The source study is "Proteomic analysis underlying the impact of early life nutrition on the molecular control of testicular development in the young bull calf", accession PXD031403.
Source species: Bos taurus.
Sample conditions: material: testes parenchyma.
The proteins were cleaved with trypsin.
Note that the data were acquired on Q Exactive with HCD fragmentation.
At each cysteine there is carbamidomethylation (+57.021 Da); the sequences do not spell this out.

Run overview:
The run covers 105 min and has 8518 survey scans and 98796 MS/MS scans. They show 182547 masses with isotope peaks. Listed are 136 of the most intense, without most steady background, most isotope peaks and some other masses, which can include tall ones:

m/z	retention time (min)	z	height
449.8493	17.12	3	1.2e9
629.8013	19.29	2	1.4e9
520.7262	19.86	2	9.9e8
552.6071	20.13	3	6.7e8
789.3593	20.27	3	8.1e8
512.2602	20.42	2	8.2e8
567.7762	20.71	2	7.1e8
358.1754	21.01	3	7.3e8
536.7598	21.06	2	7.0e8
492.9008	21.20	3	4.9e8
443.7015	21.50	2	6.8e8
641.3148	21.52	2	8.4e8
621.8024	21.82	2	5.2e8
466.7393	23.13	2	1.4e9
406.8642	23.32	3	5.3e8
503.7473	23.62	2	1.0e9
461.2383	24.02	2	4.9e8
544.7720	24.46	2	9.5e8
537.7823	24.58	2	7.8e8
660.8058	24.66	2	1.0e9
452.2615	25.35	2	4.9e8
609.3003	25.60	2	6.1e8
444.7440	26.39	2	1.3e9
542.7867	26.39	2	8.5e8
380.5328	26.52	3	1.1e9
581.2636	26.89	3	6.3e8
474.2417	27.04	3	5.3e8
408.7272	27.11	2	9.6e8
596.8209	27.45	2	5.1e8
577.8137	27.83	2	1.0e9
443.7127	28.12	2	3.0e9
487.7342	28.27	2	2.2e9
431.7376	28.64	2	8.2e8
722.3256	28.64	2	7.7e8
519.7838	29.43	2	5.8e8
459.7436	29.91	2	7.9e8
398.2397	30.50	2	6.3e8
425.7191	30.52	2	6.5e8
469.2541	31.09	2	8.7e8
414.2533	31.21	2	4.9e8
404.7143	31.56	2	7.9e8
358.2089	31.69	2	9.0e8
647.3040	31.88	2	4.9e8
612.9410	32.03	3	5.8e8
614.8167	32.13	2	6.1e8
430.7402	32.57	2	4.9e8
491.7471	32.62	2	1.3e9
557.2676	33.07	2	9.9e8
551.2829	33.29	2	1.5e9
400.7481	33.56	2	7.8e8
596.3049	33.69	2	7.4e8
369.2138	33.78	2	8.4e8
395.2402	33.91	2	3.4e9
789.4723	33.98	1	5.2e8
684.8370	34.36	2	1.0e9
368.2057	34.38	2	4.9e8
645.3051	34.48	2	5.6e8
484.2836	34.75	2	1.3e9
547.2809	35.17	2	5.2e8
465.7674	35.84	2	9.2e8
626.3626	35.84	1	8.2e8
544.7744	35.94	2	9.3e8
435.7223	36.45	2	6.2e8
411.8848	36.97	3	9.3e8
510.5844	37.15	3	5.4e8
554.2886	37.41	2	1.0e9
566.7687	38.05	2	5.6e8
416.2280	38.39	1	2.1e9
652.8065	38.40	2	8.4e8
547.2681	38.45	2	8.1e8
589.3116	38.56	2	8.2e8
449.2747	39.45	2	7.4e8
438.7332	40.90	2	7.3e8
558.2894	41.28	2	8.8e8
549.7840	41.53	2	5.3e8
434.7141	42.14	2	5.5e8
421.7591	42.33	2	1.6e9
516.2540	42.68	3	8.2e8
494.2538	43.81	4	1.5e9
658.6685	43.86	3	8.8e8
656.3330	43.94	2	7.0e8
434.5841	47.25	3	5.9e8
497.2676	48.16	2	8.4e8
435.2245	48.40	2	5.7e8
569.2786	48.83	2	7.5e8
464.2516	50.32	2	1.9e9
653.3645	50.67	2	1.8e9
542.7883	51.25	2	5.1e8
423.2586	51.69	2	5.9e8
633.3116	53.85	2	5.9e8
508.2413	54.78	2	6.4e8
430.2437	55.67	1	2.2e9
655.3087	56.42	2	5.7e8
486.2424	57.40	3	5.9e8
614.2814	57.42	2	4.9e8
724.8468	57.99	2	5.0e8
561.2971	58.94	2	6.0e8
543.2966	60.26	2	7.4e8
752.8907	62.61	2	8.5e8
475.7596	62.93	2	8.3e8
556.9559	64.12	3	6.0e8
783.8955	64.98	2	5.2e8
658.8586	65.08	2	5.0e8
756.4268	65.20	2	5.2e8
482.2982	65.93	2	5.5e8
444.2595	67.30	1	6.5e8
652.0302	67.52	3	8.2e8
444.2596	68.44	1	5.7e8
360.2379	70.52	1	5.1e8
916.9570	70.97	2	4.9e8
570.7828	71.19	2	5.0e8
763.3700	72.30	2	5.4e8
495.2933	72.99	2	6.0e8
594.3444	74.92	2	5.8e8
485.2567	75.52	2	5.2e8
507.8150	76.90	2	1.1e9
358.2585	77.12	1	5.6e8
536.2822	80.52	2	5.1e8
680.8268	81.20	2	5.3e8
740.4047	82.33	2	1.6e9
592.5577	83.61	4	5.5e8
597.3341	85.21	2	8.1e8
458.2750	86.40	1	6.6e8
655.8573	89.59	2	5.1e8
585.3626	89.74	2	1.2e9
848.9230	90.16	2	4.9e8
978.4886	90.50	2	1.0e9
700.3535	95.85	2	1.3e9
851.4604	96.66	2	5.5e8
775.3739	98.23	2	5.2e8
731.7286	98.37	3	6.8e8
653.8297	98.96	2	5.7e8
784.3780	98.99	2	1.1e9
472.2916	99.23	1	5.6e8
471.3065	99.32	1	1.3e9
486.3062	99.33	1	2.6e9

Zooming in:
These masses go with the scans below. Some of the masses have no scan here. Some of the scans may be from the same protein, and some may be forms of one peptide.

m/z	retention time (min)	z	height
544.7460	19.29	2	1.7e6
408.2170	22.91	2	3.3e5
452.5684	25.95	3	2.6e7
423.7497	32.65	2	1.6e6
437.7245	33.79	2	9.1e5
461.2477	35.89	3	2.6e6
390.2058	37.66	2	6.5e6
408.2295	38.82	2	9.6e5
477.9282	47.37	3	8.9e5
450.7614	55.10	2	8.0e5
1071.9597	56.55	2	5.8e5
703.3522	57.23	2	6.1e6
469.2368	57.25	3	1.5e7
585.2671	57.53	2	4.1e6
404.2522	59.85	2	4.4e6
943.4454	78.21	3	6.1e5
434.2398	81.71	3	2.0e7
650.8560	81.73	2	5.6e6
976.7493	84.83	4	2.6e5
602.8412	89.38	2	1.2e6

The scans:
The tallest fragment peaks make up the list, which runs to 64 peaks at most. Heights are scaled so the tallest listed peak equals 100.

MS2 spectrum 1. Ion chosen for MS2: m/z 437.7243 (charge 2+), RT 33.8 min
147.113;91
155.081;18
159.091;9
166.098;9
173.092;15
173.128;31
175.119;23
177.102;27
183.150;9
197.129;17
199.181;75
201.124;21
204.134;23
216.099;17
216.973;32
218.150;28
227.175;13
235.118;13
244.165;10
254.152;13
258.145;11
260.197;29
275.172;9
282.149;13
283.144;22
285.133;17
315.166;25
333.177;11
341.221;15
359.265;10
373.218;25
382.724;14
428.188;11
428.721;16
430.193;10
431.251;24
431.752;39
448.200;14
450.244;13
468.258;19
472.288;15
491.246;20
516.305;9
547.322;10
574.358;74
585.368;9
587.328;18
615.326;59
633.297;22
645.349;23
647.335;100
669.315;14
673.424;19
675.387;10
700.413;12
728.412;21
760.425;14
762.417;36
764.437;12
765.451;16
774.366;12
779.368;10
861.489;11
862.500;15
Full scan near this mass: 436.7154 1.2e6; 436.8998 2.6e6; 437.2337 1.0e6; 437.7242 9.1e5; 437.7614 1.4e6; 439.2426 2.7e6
Peak identities:
- 147.11: y1
- 315.17: y3-H2O
- 204.13: y2
- 633.30: y6
- 428.72: precursor-H2O++
- 282.15: b3-NH3
- 333.18: y3
- 159.09: immonium W
Top hit: QLGGWEGK
Probability: 0.60
Other candidates: other (confidence 0.40)

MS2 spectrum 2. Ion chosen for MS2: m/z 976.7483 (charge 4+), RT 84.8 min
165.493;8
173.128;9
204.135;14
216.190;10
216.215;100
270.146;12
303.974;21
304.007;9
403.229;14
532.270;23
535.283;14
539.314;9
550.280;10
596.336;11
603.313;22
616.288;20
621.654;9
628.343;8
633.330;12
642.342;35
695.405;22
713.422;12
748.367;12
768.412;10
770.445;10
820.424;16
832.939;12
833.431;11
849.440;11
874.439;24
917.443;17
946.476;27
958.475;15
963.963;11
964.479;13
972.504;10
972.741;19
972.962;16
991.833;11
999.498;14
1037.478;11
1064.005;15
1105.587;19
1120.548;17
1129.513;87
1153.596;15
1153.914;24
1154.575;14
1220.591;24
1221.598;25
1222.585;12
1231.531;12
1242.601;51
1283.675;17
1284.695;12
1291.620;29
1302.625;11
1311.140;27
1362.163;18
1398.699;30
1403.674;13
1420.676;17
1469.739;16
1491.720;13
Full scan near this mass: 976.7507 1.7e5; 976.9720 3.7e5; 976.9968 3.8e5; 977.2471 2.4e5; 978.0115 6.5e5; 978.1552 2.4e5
Peak identities:
- 642.34: b11++
- 1311.14: y25++
- 874.44: y25+++
- 1283.68: b11
- 1120.55: y21++
- 1153.60: y32+++
- 1064.01: y20++
- 999.50: y19++
- 535.28: b9++
- 204.14: y2
- 832.94: b15++
- 633.33: b11-H2O++
- 1302.63: y25-NH3++
- 963.96: y18++
- 849.44: y15++
- 770.45: y7
- 972.50: precursor-NH3++++
Top hit: VSMKPEFLHLTPGVQLEAGGDNLGQQYHSPQEVIGK
Probability: 0.90
Probably mixed in: SSLSSAQADFNQLAELDR (2+, m/z 976.47): y3 403.23, y4 532.27, y5 603.31, y10 1220.59, y11 1291.62, b14 1420.68

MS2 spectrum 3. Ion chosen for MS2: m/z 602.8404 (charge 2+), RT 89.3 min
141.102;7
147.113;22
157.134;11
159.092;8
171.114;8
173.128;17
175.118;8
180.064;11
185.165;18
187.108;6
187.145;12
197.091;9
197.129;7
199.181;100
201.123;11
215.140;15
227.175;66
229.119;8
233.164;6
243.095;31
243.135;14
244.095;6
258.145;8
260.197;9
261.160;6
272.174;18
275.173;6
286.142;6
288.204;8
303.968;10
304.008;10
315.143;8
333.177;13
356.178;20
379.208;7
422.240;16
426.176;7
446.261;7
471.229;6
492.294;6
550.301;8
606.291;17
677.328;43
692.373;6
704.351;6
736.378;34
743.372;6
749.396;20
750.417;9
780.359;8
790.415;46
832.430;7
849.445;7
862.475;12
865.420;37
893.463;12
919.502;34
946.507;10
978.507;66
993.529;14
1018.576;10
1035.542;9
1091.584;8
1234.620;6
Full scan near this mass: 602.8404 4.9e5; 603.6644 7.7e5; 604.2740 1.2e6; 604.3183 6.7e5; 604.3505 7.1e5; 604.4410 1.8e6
Peak identities:
- 199.18: a2
- 978.51: y7
- 227.18: b2
- 865.42: y6
- 736.38: y5
- 147.11: y1
- 422.24: y3
- 159.09: immonium W
- 258.15: y2-NH3
- 1091.58: y8
- 550.30: y4
- 275.17: y2
Top hit: LLLEWQFQK
Probability: 0.99
Probably mixed in: VAHALAEGLGVIACIGEK (3+, m/z 603.33): b2 171.11, y3 333.18, b4 379.21, y4 446.26, b5 492.29, y5 606.29, y6 677.33, b7 692.37, b8 749.40, y7 790.42, b9 862.48, b10 919.50, y9 946.51

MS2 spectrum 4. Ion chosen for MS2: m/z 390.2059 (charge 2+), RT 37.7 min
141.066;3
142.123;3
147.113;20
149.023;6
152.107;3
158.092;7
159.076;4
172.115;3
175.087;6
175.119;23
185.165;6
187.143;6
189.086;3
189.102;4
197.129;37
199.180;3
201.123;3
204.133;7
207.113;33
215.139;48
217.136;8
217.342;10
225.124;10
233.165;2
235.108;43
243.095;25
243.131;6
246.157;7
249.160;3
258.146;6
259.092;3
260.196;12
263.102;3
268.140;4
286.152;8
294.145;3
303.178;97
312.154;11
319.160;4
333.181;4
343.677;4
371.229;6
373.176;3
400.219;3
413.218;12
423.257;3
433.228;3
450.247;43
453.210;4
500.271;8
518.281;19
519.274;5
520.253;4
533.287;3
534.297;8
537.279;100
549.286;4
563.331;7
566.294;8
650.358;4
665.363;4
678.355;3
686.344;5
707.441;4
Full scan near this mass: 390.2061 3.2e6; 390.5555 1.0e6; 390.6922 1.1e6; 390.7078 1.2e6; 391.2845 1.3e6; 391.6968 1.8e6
Peak identities:
- 537.28: y5
- 303.18: y3
- 215.14: a2
- 235.11: SF internal
- 450.25: y4
- 207.11: SF-CO internal
- 175.12: y1
- 312.15: b3-H2O
- 225.12: b2-H2O
- 286.15: y3-NH3
- 246.16: y2
- 158.09: y1-NH3
- 243.13: b2
- 650.36: y6
- 520.25: y5-NH3
- 201.12: LS internal
Top hit: ELSFGAR
Probability: 0.99

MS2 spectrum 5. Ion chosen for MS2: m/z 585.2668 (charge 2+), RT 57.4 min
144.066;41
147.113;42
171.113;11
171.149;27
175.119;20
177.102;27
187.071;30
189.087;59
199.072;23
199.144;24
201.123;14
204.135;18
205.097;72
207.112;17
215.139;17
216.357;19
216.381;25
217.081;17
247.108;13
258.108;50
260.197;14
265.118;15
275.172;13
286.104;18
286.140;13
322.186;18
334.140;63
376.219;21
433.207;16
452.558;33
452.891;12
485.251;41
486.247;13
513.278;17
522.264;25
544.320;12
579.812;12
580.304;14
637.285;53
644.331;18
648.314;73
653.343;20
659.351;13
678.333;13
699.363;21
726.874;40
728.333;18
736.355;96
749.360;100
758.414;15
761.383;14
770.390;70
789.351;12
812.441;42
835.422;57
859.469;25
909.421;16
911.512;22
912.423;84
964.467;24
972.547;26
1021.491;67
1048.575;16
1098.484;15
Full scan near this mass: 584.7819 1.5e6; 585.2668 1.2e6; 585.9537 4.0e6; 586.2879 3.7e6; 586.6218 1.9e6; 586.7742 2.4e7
Peak identities:
- 749.36: y5
- 912.42: y6
- 648.31: y4
- 258.11: b3
- 485.25: y3
- 175.12: y1
- 322.19: y2
- 1098.48: y8
Top hit: AGEYTYYFR
Probability: 0.99
Probably mixed in: VVLTVDGNVVR (2+, m/z 585.85): b2 199.14, y5 544.32, y6 659.35, y7 758.41, y9 972.55

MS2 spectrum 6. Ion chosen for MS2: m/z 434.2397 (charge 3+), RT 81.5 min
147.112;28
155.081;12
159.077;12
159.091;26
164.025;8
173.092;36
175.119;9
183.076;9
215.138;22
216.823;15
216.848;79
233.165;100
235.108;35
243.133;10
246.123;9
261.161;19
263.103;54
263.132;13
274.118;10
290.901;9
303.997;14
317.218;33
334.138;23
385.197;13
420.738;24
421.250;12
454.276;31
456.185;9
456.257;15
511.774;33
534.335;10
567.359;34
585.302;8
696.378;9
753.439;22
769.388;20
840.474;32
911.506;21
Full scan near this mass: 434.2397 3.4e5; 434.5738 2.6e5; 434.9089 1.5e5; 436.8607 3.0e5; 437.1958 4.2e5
Peak identities:
- 233.17: a2
- 567.36: y5
- 317.22: y3
- 511.77: y9-H2O++
- 840.47: y7
- 454.28: y4
- 147.11: y1
- 159.09: immonium W
- 420.74: y7++
- 753.44: y6
- 215.14: LE-CO internal
- 911.51: y8
- 261.16: b2
- 456.26: y8++
- 159.08: AS internal
- 243.13: LE internal
- 274.12: SW internal
- 246.12: SW-CO internal
Top hit: FLEASWLHGLK
Probability: 0.99

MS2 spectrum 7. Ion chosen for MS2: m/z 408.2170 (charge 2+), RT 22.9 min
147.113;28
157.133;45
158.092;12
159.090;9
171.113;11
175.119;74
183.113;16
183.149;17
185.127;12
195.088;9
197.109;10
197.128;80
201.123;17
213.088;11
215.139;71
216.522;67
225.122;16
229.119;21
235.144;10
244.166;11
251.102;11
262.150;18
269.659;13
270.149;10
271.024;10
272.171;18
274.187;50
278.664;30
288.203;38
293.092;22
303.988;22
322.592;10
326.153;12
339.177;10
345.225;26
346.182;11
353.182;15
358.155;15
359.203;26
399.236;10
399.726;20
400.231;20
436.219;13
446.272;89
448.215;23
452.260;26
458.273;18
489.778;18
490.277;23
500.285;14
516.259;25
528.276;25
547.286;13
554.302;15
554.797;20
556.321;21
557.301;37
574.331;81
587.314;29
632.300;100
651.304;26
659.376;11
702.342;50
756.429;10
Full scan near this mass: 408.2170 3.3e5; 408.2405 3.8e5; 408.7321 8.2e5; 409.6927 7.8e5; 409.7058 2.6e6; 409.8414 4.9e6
Peak identities:
- 175.12: y1
- 702.34: y6
- 587.31: y5
- 359.20: y3
- 229.12: b2
- 262.15: y2
- 458.27: y4
- 201.12: a2
- 358.16: b3
- 158.09: y1-NH3
Top hit: IDEVPSR
Probability: 0.99

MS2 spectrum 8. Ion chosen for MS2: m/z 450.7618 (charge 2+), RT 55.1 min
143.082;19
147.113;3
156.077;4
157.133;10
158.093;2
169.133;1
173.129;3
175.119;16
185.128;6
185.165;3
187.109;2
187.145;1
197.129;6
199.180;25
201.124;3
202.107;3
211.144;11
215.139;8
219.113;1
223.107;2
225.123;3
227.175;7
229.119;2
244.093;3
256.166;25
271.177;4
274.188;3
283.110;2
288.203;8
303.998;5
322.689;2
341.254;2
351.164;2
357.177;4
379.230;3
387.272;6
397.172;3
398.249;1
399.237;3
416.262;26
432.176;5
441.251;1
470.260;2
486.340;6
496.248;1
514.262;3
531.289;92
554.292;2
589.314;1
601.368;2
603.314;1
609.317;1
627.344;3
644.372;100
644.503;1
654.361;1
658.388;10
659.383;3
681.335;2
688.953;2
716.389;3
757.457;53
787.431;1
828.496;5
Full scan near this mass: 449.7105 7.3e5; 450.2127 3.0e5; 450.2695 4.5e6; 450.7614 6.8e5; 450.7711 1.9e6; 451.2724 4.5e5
Peak identities:
- 175.12: y1
- 658.39: y6
- 215.14: a2
- 387.27: y3
- 486.34: y4
- 225.12: b2-H2O
- 274.19: y2
- 397.17: b4-H2O
- 158.09: y1-NH3
- 601.37: y5
Top hit: ELGDVLVR
Probability: 0.90

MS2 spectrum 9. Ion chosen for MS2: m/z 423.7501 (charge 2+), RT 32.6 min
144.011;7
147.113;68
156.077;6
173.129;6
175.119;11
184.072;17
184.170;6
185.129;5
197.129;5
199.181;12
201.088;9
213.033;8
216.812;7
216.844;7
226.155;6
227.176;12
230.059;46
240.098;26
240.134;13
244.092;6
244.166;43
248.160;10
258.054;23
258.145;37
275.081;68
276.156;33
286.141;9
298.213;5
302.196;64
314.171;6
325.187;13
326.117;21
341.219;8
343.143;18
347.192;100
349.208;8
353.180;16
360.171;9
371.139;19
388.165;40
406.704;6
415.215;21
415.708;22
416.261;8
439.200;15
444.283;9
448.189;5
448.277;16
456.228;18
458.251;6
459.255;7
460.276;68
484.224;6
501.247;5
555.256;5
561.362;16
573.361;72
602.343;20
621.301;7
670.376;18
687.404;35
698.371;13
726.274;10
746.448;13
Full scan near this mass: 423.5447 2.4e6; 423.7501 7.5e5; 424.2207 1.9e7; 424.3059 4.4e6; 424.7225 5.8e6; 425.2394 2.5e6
Peak identities:
- 147.11: y1
- 258.15: a3
- 561.36: y5
- 448.28: y4
- 248.16: y2
- 286.14: b3
- 349.21: y3
Top hit: GDIIVTTK
Probability: 0.90
Probably mixed in: CNLLAEK (2+, m/z 424.22): b2 275.08, y2 276.16, y3 347.19, b3 388.17, y4 460.28, b4 501.25, y5 573.36, y6 687.40

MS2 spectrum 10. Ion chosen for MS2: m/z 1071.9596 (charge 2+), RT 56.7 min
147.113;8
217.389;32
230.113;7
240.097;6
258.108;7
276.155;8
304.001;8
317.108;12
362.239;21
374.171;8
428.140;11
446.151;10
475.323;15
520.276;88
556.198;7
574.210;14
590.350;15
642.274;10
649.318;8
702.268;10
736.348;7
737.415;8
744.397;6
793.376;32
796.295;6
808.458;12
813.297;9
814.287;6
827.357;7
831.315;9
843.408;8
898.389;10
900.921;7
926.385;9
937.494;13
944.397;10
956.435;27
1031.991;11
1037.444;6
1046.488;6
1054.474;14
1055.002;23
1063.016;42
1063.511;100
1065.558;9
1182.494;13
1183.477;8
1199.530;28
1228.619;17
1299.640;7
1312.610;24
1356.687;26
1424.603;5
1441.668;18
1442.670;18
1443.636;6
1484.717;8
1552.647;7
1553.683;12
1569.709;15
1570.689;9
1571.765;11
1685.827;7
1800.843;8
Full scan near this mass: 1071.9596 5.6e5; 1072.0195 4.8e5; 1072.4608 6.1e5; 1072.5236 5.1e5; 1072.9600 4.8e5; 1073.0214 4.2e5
Peak identities:
- 520.28: y4
- 793.38: y7
- 1199.53: y10
- 956.44: y8
- 1312.61: y11
- 1569.71: y13
- 574.21: b6
- 1182.49: y10-NH3
- 317.11: b4
- 428.14: b5-H2O
- 446.15: b5
- 944.40: b9
- 702.27: b7
- 926.39: b9-H2O
- 831.32: b8
- 813.30: b8-H2O
- 649.32: y5
- 276.16: y2
- 374.17: EPF internal
- 147.11: y1
- 556.20: b6-H2O
- 258.11: EQ internal
- 736.35: y6
- 814.29: b8-NH3
- 240.10: EQ-H2O internal
Top hit: SGGDEQQELQDYGSEPFEK
Probability: 0.99
Probably mixed in: QTIDNSQGAYQEAFDISKK (2+, m/z 1072.02): b2 230.11, y3 362.24, y4 475.32, y5 590.35, y6 737.42, y7 808.46, y8 937.49, y9 1065.56, y10 1228.62, y12 1356.69, b14 1553.68, y14 1571.77, y16 1800.84

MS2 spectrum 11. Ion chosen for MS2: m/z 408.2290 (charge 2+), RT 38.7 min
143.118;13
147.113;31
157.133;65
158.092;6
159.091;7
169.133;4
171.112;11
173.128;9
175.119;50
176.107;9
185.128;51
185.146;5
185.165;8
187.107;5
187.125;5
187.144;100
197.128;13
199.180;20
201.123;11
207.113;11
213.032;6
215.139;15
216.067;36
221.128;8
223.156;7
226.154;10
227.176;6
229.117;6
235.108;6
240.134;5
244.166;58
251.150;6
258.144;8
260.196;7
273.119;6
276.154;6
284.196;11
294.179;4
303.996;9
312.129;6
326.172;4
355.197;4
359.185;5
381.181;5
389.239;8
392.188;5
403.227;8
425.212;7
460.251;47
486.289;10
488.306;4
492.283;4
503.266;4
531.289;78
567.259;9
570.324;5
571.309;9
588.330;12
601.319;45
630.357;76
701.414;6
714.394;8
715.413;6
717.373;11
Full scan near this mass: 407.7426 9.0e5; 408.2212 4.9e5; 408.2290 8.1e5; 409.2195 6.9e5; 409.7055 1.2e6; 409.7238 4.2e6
Peak identities:
- 187.14: a2
- 244.17: y2
- 601.32: y5
- 147.11: y1
- 215.14: b2
- 197.13: b2-H2O
- 486.29: y4
- 226.15: y2-H2O
- 355.20: y3-H2O
Top hit: TLDLEPK
Probability: 0.98

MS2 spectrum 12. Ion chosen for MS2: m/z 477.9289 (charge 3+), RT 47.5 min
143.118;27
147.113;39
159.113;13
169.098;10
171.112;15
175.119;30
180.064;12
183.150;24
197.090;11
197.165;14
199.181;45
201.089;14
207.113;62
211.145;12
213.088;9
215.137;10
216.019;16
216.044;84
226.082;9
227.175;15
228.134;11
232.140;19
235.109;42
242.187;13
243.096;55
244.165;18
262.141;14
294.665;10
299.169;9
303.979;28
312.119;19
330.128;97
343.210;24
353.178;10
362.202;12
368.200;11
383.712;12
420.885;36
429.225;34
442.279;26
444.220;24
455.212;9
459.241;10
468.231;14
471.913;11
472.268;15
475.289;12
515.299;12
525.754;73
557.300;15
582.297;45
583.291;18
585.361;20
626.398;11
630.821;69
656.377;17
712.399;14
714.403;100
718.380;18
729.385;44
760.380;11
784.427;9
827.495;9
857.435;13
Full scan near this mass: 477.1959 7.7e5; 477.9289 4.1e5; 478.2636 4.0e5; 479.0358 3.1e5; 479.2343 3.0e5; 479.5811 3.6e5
Peak identities:
- 714.40: b6
- 147.11: y1
- 585.36: b5
- 718.38: y6
- 242.19: b2
- 362.20: y3
- 475.29: y4
Top hit: KLTELENELNTK
Probability: 0.80
Other candidates: other (confidence 0.20)

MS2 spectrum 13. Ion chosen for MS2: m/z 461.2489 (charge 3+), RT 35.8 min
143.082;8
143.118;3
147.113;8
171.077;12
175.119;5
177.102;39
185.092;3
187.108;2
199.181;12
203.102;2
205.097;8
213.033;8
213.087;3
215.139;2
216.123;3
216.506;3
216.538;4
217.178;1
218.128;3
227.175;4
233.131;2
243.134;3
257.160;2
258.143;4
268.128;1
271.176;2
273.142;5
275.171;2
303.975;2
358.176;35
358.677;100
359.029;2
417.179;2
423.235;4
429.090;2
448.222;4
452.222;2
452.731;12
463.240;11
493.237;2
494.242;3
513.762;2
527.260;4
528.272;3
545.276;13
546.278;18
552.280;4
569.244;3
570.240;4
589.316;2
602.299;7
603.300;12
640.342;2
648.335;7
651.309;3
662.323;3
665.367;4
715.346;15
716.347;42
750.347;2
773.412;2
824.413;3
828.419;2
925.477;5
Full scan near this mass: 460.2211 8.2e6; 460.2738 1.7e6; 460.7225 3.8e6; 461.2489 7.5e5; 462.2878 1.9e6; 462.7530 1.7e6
Peak identities:
- 199.18: a2
- 463.24: y8++
- 147.11: y1
- 925.48: y8
- 527.26: y4
- 258.14: y2-NH3
- 227.18: b2
- 828.42: y7
- 275.17: y2
- 513.76: y9++
- 257.16: y2-H2O
- 640.34: y5
Top hit: LLETPSTLHDQK
Probability: 0.90

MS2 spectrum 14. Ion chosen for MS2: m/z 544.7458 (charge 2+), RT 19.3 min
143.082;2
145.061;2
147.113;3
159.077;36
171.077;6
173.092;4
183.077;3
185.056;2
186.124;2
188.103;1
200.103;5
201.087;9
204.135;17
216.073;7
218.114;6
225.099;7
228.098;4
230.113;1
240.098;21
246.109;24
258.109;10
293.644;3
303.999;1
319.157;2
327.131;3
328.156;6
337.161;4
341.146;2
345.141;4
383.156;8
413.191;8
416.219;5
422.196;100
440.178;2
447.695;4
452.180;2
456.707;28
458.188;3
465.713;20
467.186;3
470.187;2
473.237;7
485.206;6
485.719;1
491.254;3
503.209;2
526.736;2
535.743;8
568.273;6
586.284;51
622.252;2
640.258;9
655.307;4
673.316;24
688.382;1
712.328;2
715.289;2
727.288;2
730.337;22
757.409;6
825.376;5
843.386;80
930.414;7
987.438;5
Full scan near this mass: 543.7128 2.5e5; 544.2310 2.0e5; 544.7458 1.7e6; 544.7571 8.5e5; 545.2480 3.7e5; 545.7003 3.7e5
Peak identities: no assignments
Top hit: no reliable match

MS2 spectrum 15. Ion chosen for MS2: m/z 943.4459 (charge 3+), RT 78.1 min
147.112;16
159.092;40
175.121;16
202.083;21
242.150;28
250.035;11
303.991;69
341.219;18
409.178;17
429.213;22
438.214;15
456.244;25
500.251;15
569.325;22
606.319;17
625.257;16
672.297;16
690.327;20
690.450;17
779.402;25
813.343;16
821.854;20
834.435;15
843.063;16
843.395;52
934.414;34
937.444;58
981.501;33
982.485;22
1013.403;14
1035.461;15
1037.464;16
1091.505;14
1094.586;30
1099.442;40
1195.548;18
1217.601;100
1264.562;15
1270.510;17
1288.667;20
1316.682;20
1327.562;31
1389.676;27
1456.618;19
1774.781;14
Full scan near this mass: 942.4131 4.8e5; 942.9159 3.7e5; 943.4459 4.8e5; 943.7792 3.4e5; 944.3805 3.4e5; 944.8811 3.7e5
Peak identities:
- 937.44: precursor-NH3+++
- 843.40: y23+++ M+1
- 981.50: y9
- 1094.59: y10
- 779.40: y15++
- 202.08: b2
- 1288.67: y12
- 1195.55: y22++
- 1270.51: b11
- 606.32: y6
- 175.12: y1
- 843.06: y23+++
- 438.21: b4
- 834.44: y8
Top hit: SNVHDDCQVTNPATGHLFDLSSLSGR isolated at M+1
Probability: 0.90

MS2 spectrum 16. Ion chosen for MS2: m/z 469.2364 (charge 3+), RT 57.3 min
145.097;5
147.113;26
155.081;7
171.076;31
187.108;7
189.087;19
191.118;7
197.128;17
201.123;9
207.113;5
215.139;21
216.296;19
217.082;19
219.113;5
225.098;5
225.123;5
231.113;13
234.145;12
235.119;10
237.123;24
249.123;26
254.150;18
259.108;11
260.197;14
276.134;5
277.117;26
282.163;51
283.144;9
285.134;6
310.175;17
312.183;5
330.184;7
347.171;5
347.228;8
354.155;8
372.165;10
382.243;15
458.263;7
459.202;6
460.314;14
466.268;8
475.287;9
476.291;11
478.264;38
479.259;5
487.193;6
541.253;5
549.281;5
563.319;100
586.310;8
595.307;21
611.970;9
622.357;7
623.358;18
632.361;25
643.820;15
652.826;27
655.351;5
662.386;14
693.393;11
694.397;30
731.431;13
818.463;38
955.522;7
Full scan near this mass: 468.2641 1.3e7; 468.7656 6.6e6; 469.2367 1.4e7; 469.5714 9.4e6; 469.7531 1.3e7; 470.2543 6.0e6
Peak identities:
- 818.46: y8
- 478.26: y9++
- 652.83: y12++
- 147.11: y1
- 632.36: y6
- 189.09: a2
- 217.08: b2
- 643.82: y12-H2O++
- 460.31: y4
- 260.20: y2
- 731.43: y7
- 372.17: SFH internal
- 586.31: y11-H2O++
- 354.16: SFH-H2O internal
- 955.52: y9
- 459.20: SFHS internal
- 487.19: DSFH internal
Top hit: TDSFHSVGDSLLK
Probability: 0.99

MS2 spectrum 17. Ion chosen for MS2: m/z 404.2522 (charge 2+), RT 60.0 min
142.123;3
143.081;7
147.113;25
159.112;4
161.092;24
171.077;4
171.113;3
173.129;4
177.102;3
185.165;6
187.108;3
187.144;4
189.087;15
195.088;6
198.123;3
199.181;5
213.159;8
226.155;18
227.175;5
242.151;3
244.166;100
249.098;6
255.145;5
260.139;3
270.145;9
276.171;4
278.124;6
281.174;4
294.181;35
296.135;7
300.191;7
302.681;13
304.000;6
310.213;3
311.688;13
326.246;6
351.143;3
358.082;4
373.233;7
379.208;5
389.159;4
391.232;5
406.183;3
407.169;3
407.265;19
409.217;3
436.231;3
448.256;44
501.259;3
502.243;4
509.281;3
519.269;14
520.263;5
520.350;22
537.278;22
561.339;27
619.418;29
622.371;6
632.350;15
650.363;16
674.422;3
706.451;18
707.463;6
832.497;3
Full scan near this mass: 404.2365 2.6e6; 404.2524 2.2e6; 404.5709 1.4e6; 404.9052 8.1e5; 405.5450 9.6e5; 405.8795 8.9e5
Peak identities:
- 294.18: y2
- 619.42: y5
- 147.11: y1
- 161.09: a2
- 520.35: y4
- 407.27: y3
- 706.45: y6
- 189.09: b2
- 270.15: b3-H2O
- 300.19: SVI internal
- 326.25: VII internal
- 276.17: y2-H2O
- 171.08: b2-H2O
- 310.21: y5++
Top hit: TSVIIFK
Probability: 0.90
Other candidates: TSVILFK (confidence 0.10)
Probably mixed in: LQHGTILGFPK (3+, m/z 404.24): b2 242.15, y2 244.17, b3 379.21, y3 391.23, b4 436.23, y4 448.26, b5 537.28, y5 561.34, b6 650.36, y6 674.42, y8 832.50

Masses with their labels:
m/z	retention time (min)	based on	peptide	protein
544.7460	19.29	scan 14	not assigned	-
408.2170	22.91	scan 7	IDEVPSR	CCDC93
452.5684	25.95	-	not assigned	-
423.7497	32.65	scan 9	GDIIVTTK	EXOC2
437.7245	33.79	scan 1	QLGGWEGK (uncertain)	EXOC2, if the peptide is right
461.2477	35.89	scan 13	LLETPSTLHDQK	EXOC2
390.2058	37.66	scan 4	ELSFGAR	UMPS
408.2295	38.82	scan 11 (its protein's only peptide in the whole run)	TLDLEPK	COIL (rests on one peptide)
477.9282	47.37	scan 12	KLTELENELNTK (uncertain)	AFDN, if the peptide is right
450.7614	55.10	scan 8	ELGDVLVR	ROBO2
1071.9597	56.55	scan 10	SGGDEQQELQDYGSEPFEK	EFL1
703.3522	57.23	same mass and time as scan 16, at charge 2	TDSFHSVGDSLLK	IGF2R
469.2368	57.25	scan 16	TDSFHSVGDSLLK	IGF2R
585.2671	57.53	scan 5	AGEYTYYFR	IGF2R
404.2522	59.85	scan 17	TSVIIFK	IGF2R
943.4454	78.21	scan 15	SNVHDDCQVTNPATGHLFDLSSLSGR isolated at M+1	IGF2R
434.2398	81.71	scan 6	FLEASWLHGLK	LRG1
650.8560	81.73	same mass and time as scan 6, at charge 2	FLEASWLHGLK	LRG1
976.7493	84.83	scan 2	VSMKPEFLHLTPGVQLEAGGDNLGQQYHSPQEVIGK	UMPS
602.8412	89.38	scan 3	LLLEWQFQK	AFDN

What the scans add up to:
- Scans 2 and 4: 2 peptides of Uridine 5'-monophosphate synthase (UMPS, P31754). These scans cover residues 224-230 and 406-441 of its 480 residues.
- Scans 5, 15, 16 and 17: 4 peptides of Cation-independent mannose-6-phosphate receptor (IGF2R, P08169). These scans cover residues 98-110, 1261-1269, 1519-1544 and 1959-1965 of its 2499 residues.
- Scans 9 and 13: 2 peptides of Exocyst complex component 2 (EXOC2, E1BDW9). These scans cover residues 72-79 and 343-354 of its 924 residues. Scan 1 may belong here too.